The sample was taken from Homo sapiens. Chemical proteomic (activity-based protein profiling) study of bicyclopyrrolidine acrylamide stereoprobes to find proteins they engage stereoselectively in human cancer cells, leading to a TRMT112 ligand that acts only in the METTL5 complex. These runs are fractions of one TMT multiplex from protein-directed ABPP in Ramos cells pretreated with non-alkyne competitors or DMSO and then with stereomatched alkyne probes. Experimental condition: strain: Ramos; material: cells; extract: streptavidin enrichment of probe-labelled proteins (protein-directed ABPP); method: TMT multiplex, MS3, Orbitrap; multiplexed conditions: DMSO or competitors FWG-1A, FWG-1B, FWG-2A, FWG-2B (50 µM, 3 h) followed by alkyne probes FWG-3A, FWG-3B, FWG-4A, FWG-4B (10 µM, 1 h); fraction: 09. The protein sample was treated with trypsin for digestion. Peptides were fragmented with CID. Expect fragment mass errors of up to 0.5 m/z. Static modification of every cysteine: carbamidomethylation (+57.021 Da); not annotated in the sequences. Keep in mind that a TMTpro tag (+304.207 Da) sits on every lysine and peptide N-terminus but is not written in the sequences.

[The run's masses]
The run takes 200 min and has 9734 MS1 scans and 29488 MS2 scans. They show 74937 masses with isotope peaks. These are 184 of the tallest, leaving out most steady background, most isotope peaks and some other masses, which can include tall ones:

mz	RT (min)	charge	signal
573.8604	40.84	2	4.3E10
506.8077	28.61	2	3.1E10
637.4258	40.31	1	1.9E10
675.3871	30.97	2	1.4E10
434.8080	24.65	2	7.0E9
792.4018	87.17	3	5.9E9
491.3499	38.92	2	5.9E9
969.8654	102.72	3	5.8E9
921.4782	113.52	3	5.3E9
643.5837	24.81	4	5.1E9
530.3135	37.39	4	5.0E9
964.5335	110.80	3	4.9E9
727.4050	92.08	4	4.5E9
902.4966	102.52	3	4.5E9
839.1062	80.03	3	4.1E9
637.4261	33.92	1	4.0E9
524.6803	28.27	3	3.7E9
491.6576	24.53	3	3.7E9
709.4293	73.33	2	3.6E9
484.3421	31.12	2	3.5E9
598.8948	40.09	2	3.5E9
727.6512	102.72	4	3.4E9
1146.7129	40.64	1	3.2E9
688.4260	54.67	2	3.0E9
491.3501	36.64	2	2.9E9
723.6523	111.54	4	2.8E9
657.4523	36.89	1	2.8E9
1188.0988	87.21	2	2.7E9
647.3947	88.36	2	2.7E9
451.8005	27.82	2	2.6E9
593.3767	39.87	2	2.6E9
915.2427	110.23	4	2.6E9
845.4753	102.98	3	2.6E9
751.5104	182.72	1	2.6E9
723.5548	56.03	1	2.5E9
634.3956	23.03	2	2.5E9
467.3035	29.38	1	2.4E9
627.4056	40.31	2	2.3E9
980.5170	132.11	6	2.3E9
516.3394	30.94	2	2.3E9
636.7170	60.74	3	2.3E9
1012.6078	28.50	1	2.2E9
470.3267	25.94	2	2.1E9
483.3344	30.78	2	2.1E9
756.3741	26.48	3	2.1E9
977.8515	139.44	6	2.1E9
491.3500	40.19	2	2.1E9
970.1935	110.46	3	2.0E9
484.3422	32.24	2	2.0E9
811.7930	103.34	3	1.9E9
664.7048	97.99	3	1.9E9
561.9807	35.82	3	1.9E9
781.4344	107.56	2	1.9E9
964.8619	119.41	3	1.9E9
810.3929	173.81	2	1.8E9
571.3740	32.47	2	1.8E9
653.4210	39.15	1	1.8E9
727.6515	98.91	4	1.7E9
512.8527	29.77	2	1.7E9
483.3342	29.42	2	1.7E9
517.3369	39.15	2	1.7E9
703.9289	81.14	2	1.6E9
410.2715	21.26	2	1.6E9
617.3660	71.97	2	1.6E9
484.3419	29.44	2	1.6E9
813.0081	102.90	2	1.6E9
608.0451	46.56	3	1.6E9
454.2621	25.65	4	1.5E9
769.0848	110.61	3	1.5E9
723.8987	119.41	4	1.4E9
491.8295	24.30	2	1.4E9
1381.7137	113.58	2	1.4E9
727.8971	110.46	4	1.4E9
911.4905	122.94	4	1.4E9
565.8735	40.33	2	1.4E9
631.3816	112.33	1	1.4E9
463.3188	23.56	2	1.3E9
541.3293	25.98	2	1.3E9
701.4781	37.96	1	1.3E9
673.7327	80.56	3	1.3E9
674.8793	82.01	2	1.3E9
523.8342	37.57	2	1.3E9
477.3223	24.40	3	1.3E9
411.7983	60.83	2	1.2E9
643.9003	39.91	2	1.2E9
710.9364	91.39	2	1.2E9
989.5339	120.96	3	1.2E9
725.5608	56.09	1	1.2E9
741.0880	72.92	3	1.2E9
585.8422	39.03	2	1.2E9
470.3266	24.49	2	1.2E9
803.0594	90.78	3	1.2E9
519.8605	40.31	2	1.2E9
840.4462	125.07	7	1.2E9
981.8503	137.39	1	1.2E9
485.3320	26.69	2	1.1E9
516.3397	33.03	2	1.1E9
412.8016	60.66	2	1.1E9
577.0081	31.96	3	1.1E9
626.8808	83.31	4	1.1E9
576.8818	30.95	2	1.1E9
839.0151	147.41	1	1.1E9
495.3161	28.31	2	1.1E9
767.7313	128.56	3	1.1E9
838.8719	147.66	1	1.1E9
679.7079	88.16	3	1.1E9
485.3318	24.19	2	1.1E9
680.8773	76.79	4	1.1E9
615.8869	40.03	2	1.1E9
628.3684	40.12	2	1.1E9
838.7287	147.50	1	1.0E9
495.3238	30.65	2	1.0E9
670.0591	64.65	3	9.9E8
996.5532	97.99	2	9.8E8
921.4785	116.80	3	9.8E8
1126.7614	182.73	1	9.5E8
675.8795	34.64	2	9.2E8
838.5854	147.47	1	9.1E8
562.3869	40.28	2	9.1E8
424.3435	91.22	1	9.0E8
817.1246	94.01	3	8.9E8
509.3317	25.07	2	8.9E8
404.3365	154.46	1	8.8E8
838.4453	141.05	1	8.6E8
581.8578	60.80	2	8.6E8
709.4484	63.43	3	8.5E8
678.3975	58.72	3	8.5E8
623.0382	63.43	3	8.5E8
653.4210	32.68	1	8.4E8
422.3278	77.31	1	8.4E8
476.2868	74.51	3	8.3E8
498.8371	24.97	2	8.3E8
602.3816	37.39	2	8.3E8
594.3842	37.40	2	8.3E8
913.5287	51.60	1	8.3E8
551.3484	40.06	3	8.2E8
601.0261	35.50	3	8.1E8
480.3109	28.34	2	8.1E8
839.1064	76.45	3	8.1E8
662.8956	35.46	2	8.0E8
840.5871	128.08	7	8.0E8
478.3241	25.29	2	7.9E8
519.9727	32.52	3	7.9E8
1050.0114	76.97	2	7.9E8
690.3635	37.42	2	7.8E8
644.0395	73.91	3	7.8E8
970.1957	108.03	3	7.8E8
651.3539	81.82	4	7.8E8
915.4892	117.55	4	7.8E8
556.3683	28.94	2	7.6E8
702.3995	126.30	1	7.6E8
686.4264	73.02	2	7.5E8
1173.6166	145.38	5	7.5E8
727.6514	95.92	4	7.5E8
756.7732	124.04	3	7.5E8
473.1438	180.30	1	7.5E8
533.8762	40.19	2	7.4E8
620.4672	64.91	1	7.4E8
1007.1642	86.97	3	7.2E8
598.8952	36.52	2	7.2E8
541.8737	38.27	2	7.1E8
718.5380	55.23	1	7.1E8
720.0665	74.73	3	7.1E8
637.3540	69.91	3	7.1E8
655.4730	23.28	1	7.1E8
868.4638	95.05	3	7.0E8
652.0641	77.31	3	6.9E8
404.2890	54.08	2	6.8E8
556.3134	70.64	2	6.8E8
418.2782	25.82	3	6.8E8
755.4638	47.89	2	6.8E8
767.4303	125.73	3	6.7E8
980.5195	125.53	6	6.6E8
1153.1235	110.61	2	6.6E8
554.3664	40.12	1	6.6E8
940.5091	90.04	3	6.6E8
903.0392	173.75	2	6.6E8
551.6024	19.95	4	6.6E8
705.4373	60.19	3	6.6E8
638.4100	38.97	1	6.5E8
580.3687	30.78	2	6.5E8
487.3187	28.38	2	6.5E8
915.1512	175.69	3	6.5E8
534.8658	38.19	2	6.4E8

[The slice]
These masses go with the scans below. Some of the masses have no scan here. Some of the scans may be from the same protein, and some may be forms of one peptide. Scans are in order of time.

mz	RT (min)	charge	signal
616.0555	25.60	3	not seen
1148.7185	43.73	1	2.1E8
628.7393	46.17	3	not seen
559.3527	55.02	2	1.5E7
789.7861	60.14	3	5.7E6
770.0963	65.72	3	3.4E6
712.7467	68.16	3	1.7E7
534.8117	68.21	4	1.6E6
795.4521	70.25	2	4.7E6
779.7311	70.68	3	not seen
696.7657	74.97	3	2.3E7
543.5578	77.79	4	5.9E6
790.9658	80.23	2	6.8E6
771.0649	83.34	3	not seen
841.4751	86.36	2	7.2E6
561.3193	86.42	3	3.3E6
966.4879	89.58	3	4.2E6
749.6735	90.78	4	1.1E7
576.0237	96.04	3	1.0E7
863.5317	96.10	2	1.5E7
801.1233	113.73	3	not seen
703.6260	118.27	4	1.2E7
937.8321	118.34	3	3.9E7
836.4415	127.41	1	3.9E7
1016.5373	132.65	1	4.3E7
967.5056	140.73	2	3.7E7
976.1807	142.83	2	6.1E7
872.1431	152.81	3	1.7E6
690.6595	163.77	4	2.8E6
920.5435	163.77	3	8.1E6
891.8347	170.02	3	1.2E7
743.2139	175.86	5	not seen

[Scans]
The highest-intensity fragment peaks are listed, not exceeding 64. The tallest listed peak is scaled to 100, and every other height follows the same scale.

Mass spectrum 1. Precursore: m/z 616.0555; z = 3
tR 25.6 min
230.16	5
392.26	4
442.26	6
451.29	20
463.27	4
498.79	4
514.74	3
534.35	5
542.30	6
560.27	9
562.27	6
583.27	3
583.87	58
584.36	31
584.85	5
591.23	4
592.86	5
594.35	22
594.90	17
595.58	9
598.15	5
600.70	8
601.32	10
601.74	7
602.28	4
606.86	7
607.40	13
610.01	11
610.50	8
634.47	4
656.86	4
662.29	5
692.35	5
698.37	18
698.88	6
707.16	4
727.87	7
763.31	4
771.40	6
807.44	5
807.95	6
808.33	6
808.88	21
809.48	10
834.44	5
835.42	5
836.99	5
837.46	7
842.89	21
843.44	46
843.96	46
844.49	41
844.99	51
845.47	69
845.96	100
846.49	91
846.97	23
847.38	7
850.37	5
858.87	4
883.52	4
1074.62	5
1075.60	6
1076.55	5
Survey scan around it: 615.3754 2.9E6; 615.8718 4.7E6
Candidate sequences:
  SAAQTSLKK [99%]
From: F-box only protein 5 (FBXO5, Q9UKT4)
Ions assigned:
- 451.29: y1
- 883.52: y2
- 592.86: y5²⁺
- 392.26: b1
- 463.27: b2
- 534.35: b3
- 662.29: b4
- 763.31: b5
- 850.37: b6
- 698.37: b8²⁺
- 610.01: p-H2O³⁺

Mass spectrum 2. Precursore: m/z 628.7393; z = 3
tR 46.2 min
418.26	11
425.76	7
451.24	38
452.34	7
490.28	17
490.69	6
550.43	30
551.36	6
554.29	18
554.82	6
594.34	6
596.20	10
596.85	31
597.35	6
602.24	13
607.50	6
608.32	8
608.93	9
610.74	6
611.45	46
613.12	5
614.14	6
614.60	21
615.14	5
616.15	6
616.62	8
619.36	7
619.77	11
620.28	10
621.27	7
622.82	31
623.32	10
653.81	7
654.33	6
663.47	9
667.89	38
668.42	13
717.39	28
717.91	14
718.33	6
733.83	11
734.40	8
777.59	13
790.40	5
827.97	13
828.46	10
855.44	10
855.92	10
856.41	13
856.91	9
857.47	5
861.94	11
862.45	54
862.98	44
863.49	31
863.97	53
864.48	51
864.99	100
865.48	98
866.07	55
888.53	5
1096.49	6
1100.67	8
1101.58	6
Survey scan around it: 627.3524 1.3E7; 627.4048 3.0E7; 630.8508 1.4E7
Candidate sequences:
  LKEQNLVK [99%]
From: Protein HIRA (HIRA, P54198)
Ions assigned:
- 451.24: y1
- 550.43: y2
- 663.47: y3
- 777.59: y4
- 733.83: y7²⁺
- 418.26: b1
- 554.29: b4²⁺
- 611.45: b5²⁺
- 667.89: b6²⁺
- 717.39: b7²⁺
- 622.82: p-H2O³⁺
- 452.34: y1 iso1
- 551.36: y2 iso1

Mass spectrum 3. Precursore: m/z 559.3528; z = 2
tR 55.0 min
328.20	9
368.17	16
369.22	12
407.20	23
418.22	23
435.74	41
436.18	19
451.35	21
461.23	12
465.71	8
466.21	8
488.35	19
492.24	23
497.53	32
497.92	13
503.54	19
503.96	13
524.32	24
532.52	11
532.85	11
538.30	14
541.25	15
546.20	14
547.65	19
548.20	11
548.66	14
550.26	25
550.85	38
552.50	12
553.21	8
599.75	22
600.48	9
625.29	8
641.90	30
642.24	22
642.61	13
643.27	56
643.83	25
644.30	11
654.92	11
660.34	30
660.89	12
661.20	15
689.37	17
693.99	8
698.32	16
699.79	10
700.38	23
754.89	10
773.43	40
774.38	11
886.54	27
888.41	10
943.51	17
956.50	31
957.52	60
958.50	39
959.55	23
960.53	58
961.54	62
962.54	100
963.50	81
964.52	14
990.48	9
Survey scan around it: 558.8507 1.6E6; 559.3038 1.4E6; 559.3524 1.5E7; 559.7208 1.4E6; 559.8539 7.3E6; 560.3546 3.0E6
Candidate sequences:
  LQNIIGR [75%]
From: F-box only protein 5 (FBXO5, Q9UKT4), if the peptide is right
Ions assigned:
- 700.38: y6
- 418.22: b1
- 546.20: b2
- 660.34: b3
- 773.43: b4
- 886.54: b5
- 943.51: b6
- 643.27: b3-NH3
- 550.26: p-H2O²⁺
- 774.38: b4 iso1

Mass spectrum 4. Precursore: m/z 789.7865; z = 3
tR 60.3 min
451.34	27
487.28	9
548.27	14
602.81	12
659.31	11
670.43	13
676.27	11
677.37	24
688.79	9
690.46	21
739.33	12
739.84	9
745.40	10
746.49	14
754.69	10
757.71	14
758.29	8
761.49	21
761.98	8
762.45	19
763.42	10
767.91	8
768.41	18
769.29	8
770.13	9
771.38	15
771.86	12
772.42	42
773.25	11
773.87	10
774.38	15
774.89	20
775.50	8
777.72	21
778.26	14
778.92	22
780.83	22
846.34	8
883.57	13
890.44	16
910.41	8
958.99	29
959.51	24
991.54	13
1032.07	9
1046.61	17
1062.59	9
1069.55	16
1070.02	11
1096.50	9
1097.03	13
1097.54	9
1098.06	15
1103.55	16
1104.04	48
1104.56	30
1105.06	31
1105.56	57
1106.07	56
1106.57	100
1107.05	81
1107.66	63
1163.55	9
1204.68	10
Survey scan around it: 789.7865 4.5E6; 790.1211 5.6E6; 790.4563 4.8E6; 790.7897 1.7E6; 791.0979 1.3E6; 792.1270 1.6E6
Candidate sequences:
  GWQDVTATSAYKK [99%]
From: Tumor protein D52 (TPD52, P55327)
Ions assigned:
- 451.34: y1
- 883.57: y2
- 1046.61: y3
- 1204.68: y5
- 739.33: y8²⁺
- 910.41: y11²⁺
- 548.27: b2
- 676.27: b3
- 890.44: b5
- 991.54: b6
- 1062.59: b7
- 1163.55: b8
- 958.99: b12²⁺
- 659.31: b3-NH3
- 774.38: b4-NH3

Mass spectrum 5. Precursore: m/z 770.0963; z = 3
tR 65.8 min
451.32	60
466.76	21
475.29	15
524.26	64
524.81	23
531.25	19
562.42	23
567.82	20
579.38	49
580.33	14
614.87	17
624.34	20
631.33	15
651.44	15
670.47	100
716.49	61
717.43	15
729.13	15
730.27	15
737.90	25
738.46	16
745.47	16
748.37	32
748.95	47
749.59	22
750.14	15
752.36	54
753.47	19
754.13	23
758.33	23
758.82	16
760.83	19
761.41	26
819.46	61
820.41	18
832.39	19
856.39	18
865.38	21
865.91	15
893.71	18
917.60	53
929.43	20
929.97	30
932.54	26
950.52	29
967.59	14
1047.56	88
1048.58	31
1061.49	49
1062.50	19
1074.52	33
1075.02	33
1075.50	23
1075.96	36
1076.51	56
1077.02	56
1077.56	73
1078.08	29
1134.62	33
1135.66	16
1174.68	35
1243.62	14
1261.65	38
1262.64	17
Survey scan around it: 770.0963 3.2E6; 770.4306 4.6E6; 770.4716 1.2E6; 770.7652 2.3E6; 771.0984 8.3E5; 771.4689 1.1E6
Candidate sequences:
  AVESGALELSPSFHQK [99%]
From: Valine--tRNA ligase, mitochondrial (VARS2, Q5ST30)
Ions assigned:
- 451.32: y1
- 579.38: y2
- 716.49: y3
- 950.52: y5
- 1047.56: y6
- 524.26: y6²⁺
- 1134.62: y7
- 567.82: y7²⁺
- 624.34: y8²⁺
- 745.47: y10²⁺
- 917.60: y14²⁺
- 475.29: b2
- 748.37: b5
- 819.46: b6
- 932.54: b7
- 1061.49: b8
- 531.25: b8²⁺
- 1174.68: b9
- 1261.65: b10
- 631.33: b10²⁺
- 865.38: b14²⁺
- 929.97: b15²⁺
- 580.33: y2 iso1
- 717.43: y3 iso1
- 820.41: b6 iso1
- 1048.58: y6 iso1
- 1062.50: b8 iso1
- 1135.66: y7 iso1
- 1262.64: b10 iso1

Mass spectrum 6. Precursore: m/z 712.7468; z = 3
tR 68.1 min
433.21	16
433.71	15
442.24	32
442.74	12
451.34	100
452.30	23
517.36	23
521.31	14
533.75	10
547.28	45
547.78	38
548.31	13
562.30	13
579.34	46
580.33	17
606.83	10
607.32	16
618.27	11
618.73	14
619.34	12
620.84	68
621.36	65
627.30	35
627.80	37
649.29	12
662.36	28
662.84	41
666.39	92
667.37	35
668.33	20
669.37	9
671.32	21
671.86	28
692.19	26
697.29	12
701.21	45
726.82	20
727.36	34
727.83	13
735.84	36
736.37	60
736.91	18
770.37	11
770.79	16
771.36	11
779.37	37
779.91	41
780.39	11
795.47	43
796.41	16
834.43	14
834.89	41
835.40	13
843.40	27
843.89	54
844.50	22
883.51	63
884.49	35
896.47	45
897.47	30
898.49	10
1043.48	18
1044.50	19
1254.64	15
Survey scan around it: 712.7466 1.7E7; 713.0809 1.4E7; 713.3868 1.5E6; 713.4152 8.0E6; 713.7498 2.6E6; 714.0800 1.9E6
Candidate sequences:
  HLLSQPLFTESQK [99%]
From: ATP-dependent RNA helicase DDX24 (DDX24, Q9GZR7)
Ions assigned:
- 451.34: y1
- 579.34: y2
- 666.39: y3
- 795.47: y4
- 896.47: y5
- 1043.48: y6
- 627.80: y8²⁺
- 442.24: b1
- 883.51: b5
- 547.28: b7²⁺
- 620.84: b8²⁺
- 671.86: b9²⁺
- 736.37: b10²⁺
- 779.91: b11²⁺
- 843.89: b12²⁺
- 562.30: y2-NH3
- 662.36: b9-H2O²⁺
- 770.37: b11-H2O²⁺
- 834.43: b12-H2O²⁺
- 452.30: y1 iso1
- 580.33: y2 iso1
- 667.37: y3 iso1
- 796.41: y4 iso1
- 884.49: b5 iso1
- 897.47: y5 iso1

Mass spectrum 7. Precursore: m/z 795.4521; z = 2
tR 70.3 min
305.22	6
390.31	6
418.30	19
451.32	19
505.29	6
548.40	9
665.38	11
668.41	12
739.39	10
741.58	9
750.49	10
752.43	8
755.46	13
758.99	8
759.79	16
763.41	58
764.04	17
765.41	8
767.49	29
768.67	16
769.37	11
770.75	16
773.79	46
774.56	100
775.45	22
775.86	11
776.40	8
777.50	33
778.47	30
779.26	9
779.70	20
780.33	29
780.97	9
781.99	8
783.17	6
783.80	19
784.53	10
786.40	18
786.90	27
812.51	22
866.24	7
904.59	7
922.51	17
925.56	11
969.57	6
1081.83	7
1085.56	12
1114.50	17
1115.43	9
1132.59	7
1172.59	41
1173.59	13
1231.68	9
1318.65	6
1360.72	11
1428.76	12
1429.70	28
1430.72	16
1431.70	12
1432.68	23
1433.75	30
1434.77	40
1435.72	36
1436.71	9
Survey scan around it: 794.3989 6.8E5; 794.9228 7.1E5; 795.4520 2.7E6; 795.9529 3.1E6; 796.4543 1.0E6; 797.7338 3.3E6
Candidate sequences:
  LSCIGSPIVSPR [99%]
From: F-box only protein 5 (FBXO5, Q9UKT4)
Ions assigned:
- 668.41: y6
- 755.46: y7
- 812.51: y8
- 925.56: y9
- 1085.56: y10
- 1172.59: y11
- 418.30: b1
- 505.29: b2
- 665.38: b3
- 922.51: b6
- 1132.59: b8
- 1231.68: b9
- 1318.65: b10
- 904.59: b6-H2O
- 390.31: a1
- 750.49: a4
- 786.40: p-H2O²⁺
- 1173.59: y11 iso1

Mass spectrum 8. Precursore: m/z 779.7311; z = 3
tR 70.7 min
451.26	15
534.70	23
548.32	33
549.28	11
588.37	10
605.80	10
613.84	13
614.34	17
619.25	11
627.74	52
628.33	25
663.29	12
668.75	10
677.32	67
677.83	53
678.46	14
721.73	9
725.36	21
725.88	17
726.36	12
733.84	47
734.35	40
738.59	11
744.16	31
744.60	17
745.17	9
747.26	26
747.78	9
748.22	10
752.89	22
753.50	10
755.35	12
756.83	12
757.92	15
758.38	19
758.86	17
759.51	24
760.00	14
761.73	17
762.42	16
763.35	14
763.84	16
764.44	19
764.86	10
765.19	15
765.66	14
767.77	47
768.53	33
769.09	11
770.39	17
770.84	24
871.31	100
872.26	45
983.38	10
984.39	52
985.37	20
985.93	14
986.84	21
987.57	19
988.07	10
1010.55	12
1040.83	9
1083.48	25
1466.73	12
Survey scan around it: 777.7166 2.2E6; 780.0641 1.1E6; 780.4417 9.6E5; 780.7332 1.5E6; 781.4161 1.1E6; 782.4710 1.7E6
Candidate sequences:
  LGLHDNNWVLPCNGPGGGR [90%]
From: F-box only protein 46 (FBXO46, Q6PJ61)
Ions assigned:
- 614.34: y7
- 871.31: y9
- 984.39: y10
- 1083.48: y11
- 588.37: b3
- 725.36: b4
- 534.70: b7²⁺
- 627.74: b8²⁺
- 677.32: b9²⁺
- 1466.73: b10
- 733.84: b10²⁺
- 987.57: b15-H2O²⁺
- 872.26: y9 iso1
- 985.37: y10 iso1

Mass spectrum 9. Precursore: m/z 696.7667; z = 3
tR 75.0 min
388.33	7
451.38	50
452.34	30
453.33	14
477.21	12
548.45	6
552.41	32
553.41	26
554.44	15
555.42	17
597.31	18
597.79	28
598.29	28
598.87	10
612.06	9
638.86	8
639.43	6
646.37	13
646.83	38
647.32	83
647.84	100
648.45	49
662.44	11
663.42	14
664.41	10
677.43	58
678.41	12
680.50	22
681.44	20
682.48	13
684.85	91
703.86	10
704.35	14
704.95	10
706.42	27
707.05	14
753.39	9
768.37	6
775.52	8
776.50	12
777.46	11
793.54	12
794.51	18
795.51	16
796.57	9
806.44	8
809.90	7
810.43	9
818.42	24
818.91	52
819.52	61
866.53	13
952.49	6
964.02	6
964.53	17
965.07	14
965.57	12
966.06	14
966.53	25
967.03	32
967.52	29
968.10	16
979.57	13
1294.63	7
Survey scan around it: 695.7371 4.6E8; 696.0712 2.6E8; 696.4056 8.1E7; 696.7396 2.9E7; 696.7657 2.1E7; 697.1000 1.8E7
Candidate sequences:
  GDYLLLKPEK [80%]
  TEMEIAKLLK [15%]
Ions assigned (best match):
- 451.38: y1
- 677.43: y3
- 555.42: y4²⁺
- 612.06: y5²⁺
- 806.44: y8²⁺
- 477.21: b2
- 753.39: b4
- 866.53: b5
- 979.57: b6
- 706.42: b7²⁺
- 819.52: b9²⁺
- 678.41: y3 iso1

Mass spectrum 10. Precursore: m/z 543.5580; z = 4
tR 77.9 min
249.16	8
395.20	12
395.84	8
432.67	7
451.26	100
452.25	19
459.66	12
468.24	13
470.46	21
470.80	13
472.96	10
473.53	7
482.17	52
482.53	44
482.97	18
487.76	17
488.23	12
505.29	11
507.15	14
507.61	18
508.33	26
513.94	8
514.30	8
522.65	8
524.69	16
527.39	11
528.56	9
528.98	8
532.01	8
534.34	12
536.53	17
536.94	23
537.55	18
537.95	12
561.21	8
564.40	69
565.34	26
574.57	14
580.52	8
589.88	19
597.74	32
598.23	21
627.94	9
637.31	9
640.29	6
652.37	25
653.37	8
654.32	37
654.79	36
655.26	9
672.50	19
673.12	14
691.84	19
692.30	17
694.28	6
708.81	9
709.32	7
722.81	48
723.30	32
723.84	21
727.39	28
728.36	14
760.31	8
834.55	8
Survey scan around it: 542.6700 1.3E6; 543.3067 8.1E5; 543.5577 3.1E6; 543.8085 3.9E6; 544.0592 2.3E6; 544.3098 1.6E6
Candidate sequences:
  TVFHEEFIHYLK [99%]
From: Condensin complex subunit 3 (NCAPG, Q9BPX3)
Ions assigned:
- 451.26: y1
- 564.40: y2
- 727.39: y3
- 432.67: y4²⁺
- 691.84: y8²⁺
- 760.31: y9²⁺
- 505.29: b2
- 652.37: b3
- 395.20: b4²⁺
- 597.74: b7²⁺
- 654.32: b8²⁺
- 722.81: b9²⁺
- 482.53: b9³⁺
- 709.32: y3-H2O
- 452.25: y1 iso1
- 565.34: y2 iso1
- 653.37: b3 iso1
- 728.36: y3 iso1

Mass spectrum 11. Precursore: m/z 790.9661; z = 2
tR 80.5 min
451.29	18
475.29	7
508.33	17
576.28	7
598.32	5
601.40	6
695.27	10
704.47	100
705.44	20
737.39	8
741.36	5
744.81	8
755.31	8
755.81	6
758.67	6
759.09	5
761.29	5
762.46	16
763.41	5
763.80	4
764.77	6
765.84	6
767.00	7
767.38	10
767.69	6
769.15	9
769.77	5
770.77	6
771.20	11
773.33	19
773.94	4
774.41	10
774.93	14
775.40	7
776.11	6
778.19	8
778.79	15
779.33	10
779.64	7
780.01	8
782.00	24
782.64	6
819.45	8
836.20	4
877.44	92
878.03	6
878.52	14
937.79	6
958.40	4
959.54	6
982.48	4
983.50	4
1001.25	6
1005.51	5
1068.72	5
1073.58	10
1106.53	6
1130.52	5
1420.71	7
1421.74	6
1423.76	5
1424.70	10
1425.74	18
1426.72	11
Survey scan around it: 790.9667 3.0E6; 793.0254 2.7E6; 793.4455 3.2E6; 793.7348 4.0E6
Candidate sequences:
  GLTWDPVGK [99%]
From: Protein HIRA (HIRA, P54198)
Ions assigned:
- 451.29: y1
- 508.33: y2
- 704.47: y4
- 819.45: y5
- 1005.51: y6
- 1106.53: y7
- 475.29: b2
- 576.28: b3
- 762.46: b4
- 877.44: b5
- 1073.58: b7
- 1130.52: b8
- 782.00: p-H2O²⁺
- 705.44: y4 iso1
- 763.41: b4 iso1

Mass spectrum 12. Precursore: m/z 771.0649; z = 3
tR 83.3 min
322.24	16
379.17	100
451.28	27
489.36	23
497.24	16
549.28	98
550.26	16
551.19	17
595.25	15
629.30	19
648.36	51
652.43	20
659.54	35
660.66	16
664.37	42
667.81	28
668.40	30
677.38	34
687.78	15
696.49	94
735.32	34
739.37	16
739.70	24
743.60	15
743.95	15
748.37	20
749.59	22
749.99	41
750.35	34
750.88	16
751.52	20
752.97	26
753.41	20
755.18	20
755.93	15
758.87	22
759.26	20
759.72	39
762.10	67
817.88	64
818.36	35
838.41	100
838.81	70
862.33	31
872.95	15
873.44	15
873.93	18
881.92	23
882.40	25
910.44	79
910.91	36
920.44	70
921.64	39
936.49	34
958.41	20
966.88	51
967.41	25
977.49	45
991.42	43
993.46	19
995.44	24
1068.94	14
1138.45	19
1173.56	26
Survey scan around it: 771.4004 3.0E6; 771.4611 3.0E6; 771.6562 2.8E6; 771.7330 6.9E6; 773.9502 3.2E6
Candidate sequences:
  MLVSGQGPVM(ox)ENAQGLGFR [95%]
From: Haloacid dehalogenase-like hydrolase domain-containing 5 (HDHD5, Q9BXW7)
Ions assigned:
- 322.24: y2
- 379.17: y3
- 677.38: y6
- 748.37: y7
- 862.33: y8
- 991.42: y9
- 1138.45: y10
- 667.81: y12²⁺
- 696.49: y13²⁺
- 648.36: b3
- 735.32: b4
- 920.44: b6
- 977.49: b7
- 1173.56: b9
- 817.88: b13²⁺
- 910.44: b15²⁺
- 966.88: b16²⁺
- 995.44: b17²⁺
- 1068.94: b18²⁺
- 549.28: y5 or b2
- 872.95: b14-H2O²⁺ or y17-H2O²⁺
- 881.92: y17²⁺ or b14²⁺

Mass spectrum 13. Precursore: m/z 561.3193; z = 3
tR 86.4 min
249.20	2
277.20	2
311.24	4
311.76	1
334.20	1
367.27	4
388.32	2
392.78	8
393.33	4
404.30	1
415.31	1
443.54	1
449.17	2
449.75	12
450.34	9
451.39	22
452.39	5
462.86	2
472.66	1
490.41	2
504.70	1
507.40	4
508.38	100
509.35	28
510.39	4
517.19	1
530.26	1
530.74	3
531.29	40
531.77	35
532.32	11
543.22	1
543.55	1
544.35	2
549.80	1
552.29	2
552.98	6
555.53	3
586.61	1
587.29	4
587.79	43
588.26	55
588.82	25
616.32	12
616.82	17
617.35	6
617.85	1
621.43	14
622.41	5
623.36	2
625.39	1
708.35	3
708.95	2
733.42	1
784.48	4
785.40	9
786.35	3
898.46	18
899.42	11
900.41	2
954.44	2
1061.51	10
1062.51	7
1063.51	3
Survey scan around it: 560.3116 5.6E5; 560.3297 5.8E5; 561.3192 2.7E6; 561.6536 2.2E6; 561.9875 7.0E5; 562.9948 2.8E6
Candidate sequences:
  EYGMIYLGK [99%]
From: Staphylococcal nuclease domain-containing protein 1 (SND1, Q7KZF4)
Ions assigned:
- 451.39: y1
- 508.38: y2
- 621.43: y3
- 311.24: y3²⁺
- 784.48: y4
- 392.78: y4²⁺
- 785.40: b4
- 898.46: b5
- 1061.51: b6
- 531.29: b6²⁺
- 588.26: b7²⁺
- 616.32: b8²⁺
- 490.41: y2-H2O
- 449.75: b5²⁺ or y5²⁺
- 452.39: y1 iso1
- 509.35: y2 iso1
- 622.41: y3 iso1
- 786.35: b4 iso1
- 899.42: b5 iso1
- 1062.51: b6 iso1

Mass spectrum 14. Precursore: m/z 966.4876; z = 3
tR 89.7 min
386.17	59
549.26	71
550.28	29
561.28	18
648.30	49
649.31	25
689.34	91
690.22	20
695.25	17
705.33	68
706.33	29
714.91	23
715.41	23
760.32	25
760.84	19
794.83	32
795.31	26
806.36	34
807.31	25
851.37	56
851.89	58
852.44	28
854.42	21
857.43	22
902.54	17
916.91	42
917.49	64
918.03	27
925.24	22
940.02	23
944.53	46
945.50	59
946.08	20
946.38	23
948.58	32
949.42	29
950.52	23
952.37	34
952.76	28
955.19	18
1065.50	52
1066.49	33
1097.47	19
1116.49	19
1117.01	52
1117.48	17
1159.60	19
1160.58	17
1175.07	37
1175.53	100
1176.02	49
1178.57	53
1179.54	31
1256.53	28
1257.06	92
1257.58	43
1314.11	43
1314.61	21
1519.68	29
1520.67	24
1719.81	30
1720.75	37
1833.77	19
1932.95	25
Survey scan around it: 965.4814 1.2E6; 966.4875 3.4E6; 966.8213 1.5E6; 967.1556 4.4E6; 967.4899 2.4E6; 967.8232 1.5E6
Candidate sequences:
  QQQPSASQSCISILVCTGVYNPR [99%]
From: Haloacid dehalogenase-like hydrolase domain-containing 5 (HDHD5, Q9BXW7)
Ions assigned:
- 386.17: y3
- 549.26: y4
- 648.30: y5
- 705.33: y6
- 806.36: y7
- 1065.50: y9
- 1178.57: y10
- 561.28: b2
- 689.34: b3
- 944.53: b6
- 1159.60: b8
- 1519.68: b11
- 760.32: b11²⁺
- 1719.81: b13
- 916.91: b14²⁺
- 1097.47: b17²⁺
- 1175.53: b19²⁺
- 1257.06: b20²⁺
- 1314.11: b21²⁺
- 794.83: b12-H2O²⁺
- 851.37: b13-H2O²⁺
- 1116.49: b18-H2O²⁺
- 550.28: y4 iso1
- 649.31: y5 iso1
- 690.22: b3 iso1
- 706.33: y6 iso1
- 1066.49: y9 iso1
- 1179.54: y10 iso1
- 1520.67: b11 iso1
- 1720.75: b13 iso1

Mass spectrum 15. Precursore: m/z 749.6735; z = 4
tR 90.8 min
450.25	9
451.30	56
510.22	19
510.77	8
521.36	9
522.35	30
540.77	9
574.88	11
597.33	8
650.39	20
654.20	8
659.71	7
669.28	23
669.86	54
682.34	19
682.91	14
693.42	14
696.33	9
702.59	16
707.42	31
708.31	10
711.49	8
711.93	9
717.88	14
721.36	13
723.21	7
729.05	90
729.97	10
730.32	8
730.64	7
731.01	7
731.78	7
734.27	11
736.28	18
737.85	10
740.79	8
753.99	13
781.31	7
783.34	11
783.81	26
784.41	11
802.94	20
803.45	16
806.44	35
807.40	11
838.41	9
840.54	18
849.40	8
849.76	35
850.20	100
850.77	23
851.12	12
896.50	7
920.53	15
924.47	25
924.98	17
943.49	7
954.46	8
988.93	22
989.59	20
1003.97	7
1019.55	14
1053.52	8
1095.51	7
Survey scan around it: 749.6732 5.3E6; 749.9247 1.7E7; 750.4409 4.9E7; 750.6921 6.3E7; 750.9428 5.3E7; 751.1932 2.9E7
Candidate sequences:
  TTTVVNVEGDALGAGILHHLNQK [99%]
From: Neutral amino acid transporter A (SLC1A4, P43007)
Ions assigned:
- 451.30: y1
- 693.42: y3
- 943.49: y5
- 540.77: y6²⁺
- 717.88: y10²⁺
- 802.94: y12²⁺
- 838.41: y13²⁺
- 896.50: y14²⁺
- 924.47: y15²⁺
- 988.93: y16²⁺
- 659.71: y16³⁺
- 707.42: b4
- 920.53: b6
- 1019.55: b7
- 696.33: b11²⁺
- 781.31: b13²⁺
- 806.44: b5 or y4
- 708.31: b4 iso1

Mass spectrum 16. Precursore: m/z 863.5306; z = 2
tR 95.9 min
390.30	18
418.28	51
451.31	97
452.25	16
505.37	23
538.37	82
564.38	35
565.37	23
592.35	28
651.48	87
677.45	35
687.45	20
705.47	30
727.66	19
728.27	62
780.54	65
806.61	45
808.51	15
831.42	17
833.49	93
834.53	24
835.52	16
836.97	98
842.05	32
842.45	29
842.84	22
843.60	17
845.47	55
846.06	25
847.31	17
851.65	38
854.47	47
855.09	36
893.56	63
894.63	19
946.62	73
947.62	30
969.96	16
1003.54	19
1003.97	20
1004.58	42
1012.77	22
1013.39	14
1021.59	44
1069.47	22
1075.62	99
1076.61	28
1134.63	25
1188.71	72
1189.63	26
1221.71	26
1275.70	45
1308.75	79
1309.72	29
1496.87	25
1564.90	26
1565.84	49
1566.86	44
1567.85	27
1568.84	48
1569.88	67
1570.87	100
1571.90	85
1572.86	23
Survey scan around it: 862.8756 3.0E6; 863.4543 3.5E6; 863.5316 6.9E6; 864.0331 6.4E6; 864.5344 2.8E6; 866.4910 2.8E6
Candidate sequences:
  LSSLQLELSK [99%]
From: Valine--tRNA ligase, mitochondrial (VARS2, Q5ST30)
Ions assigned:
- 451.31: y1
- 538.37: y2
- 651.48: y3
- 780.54: y4
- 893.56: y5
- 1021.59: y6
- 1134.63: y7
- 1221.71: y8
- 1308.75: y9
- 418.28: b1
- 505.37: b2
- 592.35: b3
- 705.47: b4
- 833.49: b5
- 946.62: b6
- 1075.62: b7
- 1188.71: b8
- 1275.70: b9
- 1003.54: y6-H2O
- 687.45: b4-H2O
- 390.30: a1
- 564.38: a3
- 677.45: a4
- 854.47: p-H2O²⁺
- 452.25: y1 iso1
- 834.53: b5 iso1
- 894.63: y5 iso1
- 947.62: b6 iso1
- 1076.61: b7 iso1
- 1189.63: b8 iso1
- 1309.72: y9 iso1

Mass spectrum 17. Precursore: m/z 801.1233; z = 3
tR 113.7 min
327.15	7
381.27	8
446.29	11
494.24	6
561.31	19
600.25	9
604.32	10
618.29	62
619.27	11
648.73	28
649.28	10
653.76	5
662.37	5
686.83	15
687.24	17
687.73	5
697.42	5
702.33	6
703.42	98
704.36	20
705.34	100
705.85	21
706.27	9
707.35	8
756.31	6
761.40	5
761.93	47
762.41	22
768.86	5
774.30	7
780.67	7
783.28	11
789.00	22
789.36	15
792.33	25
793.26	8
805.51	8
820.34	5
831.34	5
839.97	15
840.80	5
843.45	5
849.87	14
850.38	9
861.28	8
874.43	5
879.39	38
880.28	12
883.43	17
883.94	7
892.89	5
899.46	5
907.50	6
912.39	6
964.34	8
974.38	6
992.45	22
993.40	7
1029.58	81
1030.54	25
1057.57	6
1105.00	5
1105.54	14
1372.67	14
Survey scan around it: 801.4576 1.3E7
Candidate sequences:
  ISVVPTQPGLLLSSSGDGTLR [99%]
From: tRNA (guanine-N(7)-)-methyltransferase non-catalytic subunit WDR4 (WDR4, P57081)
Ions assigned:
- 446.29: y4
- 561.31: y5
- 618.29: y6
- 705.34: y7
- 792.33: y8
- 879.39: y9
- 992.45: y10
- 1105.54: y11
- 1372.67: y14
- 686.83: y14²⁺
- 849.87: y17²⁺
- 899.46: y18²⁺
- 604.32: b3
- 703.42: b4
- 1029.58: b7
- 648.73: b10²⁺
- 705.85: b11²⁺
- 761.93: b12²⁺
- 805.51: b13²⁺
- 1057.57: b19²⁺
- 600.25: y6-H2O
- 774.30: y8-H2O
- 861.28: y9-H2O
- 839.97: b14-H2O²⁺
- 883.43: b6-H2O or b15-H2O²⁺
- 619.27: y6 iso1
- 704.36: b4 iso1
- 793.26: y8 iso1
- 880.28: y9 iso1
- 993.40: y10 iso1
- 1030.54: b7 iso1

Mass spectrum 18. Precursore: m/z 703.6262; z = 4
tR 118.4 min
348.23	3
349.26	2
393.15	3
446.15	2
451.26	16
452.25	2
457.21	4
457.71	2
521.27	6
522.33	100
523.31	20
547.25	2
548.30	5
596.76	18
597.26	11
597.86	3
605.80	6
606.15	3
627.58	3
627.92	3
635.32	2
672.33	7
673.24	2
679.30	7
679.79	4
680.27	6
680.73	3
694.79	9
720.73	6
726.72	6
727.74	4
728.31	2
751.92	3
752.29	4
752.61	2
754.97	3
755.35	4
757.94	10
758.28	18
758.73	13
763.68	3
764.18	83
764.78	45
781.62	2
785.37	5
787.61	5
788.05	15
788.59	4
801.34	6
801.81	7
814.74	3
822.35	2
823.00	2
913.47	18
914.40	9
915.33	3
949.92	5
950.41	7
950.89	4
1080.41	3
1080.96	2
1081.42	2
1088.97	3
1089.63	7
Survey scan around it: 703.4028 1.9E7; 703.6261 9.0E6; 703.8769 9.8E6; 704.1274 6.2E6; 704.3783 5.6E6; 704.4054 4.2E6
Candidate sequences:
  GYFIQPTVFGDVQDGM(ox)TIAK [90%]
From: Aldehyde dehydrogenase, mitochondrial (ALDH2, P05091)
Ions assigned:
- 451.26: y1
- 522.33: y2
- 635.32: y3
- 801.34: y12²⁺
- 949.92: y15²⁺
- 672.33: b3
- 785.37: b4
- 913.47: b5
- 452.25: y1 iso1
- 523.31: y2 iso1
- 673.24: b3 iso1
- 914.40: b5 iso1

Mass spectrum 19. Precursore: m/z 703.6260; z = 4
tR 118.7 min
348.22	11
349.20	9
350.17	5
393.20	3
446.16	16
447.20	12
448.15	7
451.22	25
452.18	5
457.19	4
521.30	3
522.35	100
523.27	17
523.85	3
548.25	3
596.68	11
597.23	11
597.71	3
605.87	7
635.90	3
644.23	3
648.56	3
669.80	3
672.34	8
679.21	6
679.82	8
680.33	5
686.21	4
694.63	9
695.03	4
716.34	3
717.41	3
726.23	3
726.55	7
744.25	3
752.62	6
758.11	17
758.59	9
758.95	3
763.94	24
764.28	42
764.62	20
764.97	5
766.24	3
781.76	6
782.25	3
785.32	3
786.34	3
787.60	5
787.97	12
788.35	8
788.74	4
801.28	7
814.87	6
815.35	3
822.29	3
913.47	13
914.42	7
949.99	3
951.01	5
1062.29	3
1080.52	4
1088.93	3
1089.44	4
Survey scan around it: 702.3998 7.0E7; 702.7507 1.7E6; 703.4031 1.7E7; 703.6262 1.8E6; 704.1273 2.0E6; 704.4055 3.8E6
Same precursor as scan 18 and at about the same time. The peaks in common include that scan's b3, b4, b5, y1, y2 and y15²⁺.
Candidate sequences:
  GYFIQPTVFGDVQDGM(ox)TIAK [90%]
From: Aldehyde dehydrogenase, mitochondrial (ALDH2, P05091)
Ions assigned:
- 451.22: y1
- 522.35: y2
- 949.99: y15²⁺
- 672.34: b3
- 785.32: b4
- 913.47: b5
- 452.18: y1 iso1
- 523.27: y2 iso1
- 914.42: b5 iso1

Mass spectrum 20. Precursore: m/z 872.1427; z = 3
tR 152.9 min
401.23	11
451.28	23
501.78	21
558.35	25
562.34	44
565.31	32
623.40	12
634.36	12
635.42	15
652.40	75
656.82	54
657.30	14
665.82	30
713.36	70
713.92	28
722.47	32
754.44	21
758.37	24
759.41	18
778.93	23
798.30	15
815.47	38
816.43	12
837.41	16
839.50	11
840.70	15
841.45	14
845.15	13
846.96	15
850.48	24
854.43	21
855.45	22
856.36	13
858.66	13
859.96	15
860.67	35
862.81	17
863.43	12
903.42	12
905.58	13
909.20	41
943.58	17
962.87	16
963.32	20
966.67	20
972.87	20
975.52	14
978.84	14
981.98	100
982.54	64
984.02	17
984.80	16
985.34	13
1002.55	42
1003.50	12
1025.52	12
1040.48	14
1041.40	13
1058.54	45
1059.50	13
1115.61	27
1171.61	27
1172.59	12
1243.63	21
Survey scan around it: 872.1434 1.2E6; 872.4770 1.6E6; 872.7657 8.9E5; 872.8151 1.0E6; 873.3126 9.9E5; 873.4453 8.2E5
Candidate sequences:
  SGIPDEVLQSILDQYSNK [99%]
From: Zinc finger protein 281 (ZNF281, Q9Y2X9)
Ions assigned:
- 451.28: y1
- 565.31: y2
- 652.40: y3
- 815.47: y4
- 943.58: y5
- 1058.54: y6
- 1171.61: y7
- 978.84: y14²⁺
- 562.34: b3
- 903.42: b6
- 1002.55: b7
- 1115.61: b8
- 1243.63: b9
- 665.82: b10²⁺
- 722.47: b11²⁺
- 778.93: b12²⁺
- 981.98: b15²⁺
- 1025.52: b16²⁺
- 634.36: y3-H2O
- 1040.48: y6-H2O
- 656.82: b10-H2O²⁺
- 713.36: b11-H2O²⁺
- 816.43: y4 iso1
- 1003.50: b7 iso1
- 1059.50: y6 iso1
- 1172.59: y7 iso1

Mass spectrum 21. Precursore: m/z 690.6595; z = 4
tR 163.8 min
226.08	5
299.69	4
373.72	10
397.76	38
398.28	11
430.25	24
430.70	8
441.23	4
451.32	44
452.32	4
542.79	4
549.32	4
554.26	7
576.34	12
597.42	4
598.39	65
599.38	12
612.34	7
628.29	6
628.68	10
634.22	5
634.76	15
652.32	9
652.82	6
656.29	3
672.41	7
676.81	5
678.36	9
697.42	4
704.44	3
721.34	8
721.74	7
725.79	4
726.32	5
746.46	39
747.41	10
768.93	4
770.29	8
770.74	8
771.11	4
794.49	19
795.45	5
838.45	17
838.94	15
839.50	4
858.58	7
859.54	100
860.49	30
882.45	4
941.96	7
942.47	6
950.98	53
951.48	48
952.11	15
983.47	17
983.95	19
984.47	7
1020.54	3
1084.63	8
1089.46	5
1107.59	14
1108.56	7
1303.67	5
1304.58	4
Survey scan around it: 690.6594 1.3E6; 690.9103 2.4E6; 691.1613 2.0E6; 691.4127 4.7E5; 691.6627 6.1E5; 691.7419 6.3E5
Candidate sequences:
  SAILGLPQPLLELNDSPVFK [99%]
From: Exportin-5 (XPO5, Q9HAV4)
Ions assigned:
- 451.32: y1
- 598.39: y2
- 299.69: y2²⁺
- 697.42: y3
- 794.49: y4
- 397.76: y4²⁺
- 441.23: y5²⁺
- 612.34: y8²⁺
- 676.81: y9²⁺
- 838.45: y12²⁺
- 950.98: y14²⁺
- 576.34: b3
- 746.46: b5
- 373.72: b5²⁺
- 859.54: b6
- 430.25: b6²⁺
- 1084.63: b8
- 704.44: b11²⁺
- 768.93: b12²⁺
- 882.45: b14²⁺
- 983.95: b16²⁺
- 452.32: y1 iso1
- 599.38: y2 iso1
- 747.41: b5 iso1
- 795.45: y4 iso1
- 860.49: b6 iso1

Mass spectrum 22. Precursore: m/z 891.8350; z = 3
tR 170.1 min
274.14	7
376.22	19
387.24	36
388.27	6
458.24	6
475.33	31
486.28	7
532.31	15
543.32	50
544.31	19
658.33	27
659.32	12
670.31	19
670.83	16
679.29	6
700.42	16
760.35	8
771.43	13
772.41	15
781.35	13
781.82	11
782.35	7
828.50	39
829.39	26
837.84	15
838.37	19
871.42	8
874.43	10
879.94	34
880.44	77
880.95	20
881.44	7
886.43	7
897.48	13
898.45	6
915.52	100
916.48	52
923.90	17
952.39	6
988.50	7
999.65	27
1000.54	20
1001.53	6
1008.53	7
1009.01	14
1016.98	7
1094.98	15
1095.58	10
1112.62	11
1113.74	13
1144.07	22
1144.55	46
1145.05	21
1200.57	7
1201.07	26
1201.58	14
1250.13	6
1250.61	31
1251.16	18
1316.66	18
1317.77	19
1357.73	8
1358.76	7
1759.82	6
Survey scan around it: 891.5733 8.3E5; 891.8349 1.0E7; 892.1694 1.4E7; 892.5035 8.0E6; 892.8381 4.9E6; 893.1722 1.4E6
Candidate sequences:
  AVGPAQSPPTFGFLLDIDGVLVR [99%]
From: Haloacid dehalogenase-like hydrolase domain-containing 5 (HDHD5, Q9BXW7)
Ions assigned:
- 274.14: y2
- 387.24: y3
- 486.28: y4
- 543.32: y5
- 658.33: y6
- 771.43: y7
- 886.43: y8
- 999.65: y9
- 1112.62: y10
- 1316.66: y12
- 880.44: y16²⁺
- 923.90: y17²⁺
- 376.22: b1
- 475.33: b2
- 532.31: b3
- 700.42: b5
- 828.50: b6
- 915.52: b7
- 1357.73: b11
- 679.29: b11²⁺
- 781.35: b13²⁺
- 838.37: b14²⁺
- 1009.01: b17²⁺
- 1094.98: b19²⁺
- 1144.55: b20²⁺
- 1201.07: b21²⁺
- 1250.61: b22²⁺
- 1095.58: y10-NH3
- 897.48: b7-H2O
- 670.31: b11-H2O²⁺
- 772.41: b13-H2O²⁺
- 388.27: y3 iso1
- 544.31: y5 iso1
- 659.32: y6 iso1
- 829.39: b6 iso1
- 916.48: b7 iso1
- 1000.54: y9 iso1
- 1358.76: b11 iso1

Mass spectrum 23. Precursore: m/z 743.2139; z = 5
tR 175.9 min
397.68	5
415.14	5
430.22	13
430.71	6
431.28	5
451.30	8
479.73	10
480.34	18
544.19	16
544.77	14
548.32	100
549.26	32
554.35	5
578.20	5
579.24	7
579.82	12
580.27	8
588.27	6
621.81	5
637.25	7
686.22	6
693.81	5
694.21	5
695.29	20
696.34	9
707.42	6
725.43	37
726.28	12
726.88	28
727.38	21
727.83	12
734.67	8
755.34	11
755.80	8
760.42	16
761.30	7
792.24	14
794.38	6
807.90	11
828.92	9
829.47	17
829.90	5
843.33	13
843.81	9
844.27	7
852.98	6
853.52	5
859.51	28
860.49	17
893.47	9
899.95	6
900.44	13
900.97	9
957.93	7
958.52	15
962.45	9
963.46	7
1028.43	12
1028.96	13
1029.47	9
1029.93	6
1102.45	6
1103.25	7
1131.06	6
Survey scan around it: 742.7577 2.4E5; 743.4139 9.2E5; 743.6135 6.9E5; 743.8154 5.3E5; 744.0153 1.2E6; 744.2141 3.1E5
Candidate sequences:
  GLIDGVVEADLVEALQEFGPISYVVVM(ox)PK [99%]
From: Heterogeneous nuclear ribonucleoprotein L (HNRNPL, P14866)
Ions assigned:
- 451.30: y1
- 548.32: y2
- 695.29: y3
- 794.38: y4
- 397.68: y4²⁺
- 893.47: y5
- 621.81: y8²⁺
- 726.88: y10²⁺
- 828.92: y12²⁺
- 588.27: b3
- 760.42: b5
- 859.51: b6
- 958.52: b7
- 843.33: b14²⁺
- 900.44: b15²⁺
- 1028.43: b17²⁺
- 549.26: y2 iso1
- 696.34: y3 iso1
- 761.30: b5 iso1
- 860.49: b6 iso1

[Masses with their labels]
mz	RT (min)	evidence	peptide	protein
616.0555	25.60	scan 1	SAAQTSLKK	FBXO5
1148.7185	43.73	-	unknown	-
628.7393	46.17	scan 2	LKEQNLVK	HIRA
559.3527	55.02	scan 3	LQNIIGR (uncertain)	FBXO5, if the peptide is right
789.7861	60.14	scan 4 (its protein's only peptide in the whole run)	GWQDVTATSAYKK	TPD52 (rests on one peptide)
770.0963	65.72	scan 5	AVESGALELSPSFHQK	VARS2
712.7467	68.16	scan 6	HLLSQPLFTESQK	DDX24
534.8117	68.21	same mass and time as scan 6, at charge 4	HLLSQPLFTESQK	DDX24
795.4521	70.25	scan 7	LSCIGSPIVSPR	FBXO5
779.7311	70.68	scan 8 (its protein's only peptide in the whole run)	LGLHDNNWVLPCNGPGGGR	FBXO46 (rests on one peptide)
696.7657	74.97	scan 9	GDYLLLKPEK (uncertain)	-
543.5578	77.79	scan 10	TVFHEEFIHYLK	NCAPG
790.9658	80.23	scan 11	GLTWDPVGK	HIRA
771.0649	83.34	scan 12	MLVSGQGPVM(ox)ENAQGLGFR	HDHD5
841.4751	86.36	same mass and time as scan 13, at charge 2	EYGMIYLGK	SND1
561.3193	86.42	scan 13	EYGMIYLGK	SND1
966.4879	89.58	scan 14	QQQPSASQSCISILVCTGVYNPR	HDHD5
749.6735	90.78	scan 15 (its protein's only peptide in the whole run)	TTTVVNVEGDALGAGILHHLNQK	SLC1A4 (rests on one peptide)
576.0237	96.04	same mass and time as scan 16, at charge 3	LSSLQLELSK	VARS2
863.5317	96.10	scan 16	LSSLQLELSK	VARS2
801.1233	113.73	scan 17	ISVVPTQPGLLLSSSGDGTLR	WDR4
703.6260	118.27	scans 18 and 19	GYFIQPTVFGDVQDGM(ox)TIAK	ALDH2
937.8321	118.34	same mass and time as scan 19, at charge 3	GYFIQPTVFGDVQDGM(ox)TIAK	ALDH2
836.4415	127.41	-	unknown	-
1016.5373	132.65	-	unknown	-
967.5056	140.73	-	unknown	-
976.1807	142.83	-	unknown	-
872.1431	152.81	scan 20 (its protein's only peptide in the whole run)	SGIPDEVLQSILDQYSNK	ZNF281 (rests on one peptide)
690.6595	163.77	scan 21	SAILGLPQPLLELNDSPVFK	XPO5
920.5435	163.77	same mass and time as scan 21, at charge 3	SAILGLPQPLLELNDSPVFK	XPO5
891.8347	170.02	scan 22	AVGPAQSPPTFGFLLDIDGVLVR	HDHD5
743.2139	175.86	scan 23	GLIDGVVEADLVEALQEFGPISYVVVM(ox)PK	HNRNPL

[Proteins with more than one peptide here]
- Scans 1 and 7: 2 peptides of F-box only protein 5 (FBXO5, Q9UKT4). These scans cover residues 93-104 and 331-339 of its 447 residues. Scan 3 may belong here too.
- Scans 2 and 11: 2 peptides of Protein HIRA (HIRA, P54198). These scans cover residues 179-187 and 593-600 of its 1017 residues.
- Scans 5 and 16: 2 peptides of Valine--tRNA ligase, mitochondrial (VARS2, Q5ST30). These scans cover residues 494-509 and 1031-1040 of its 1063 residues.
- Scans 12, 14 and 22: 3 peptides of Haloacid dehalogenase-like hydrolase domain-containing 5 (HDHD5, Q9BXW7). These scans cover residues 37-59, 134-152 and 347-369 of its 423 residues.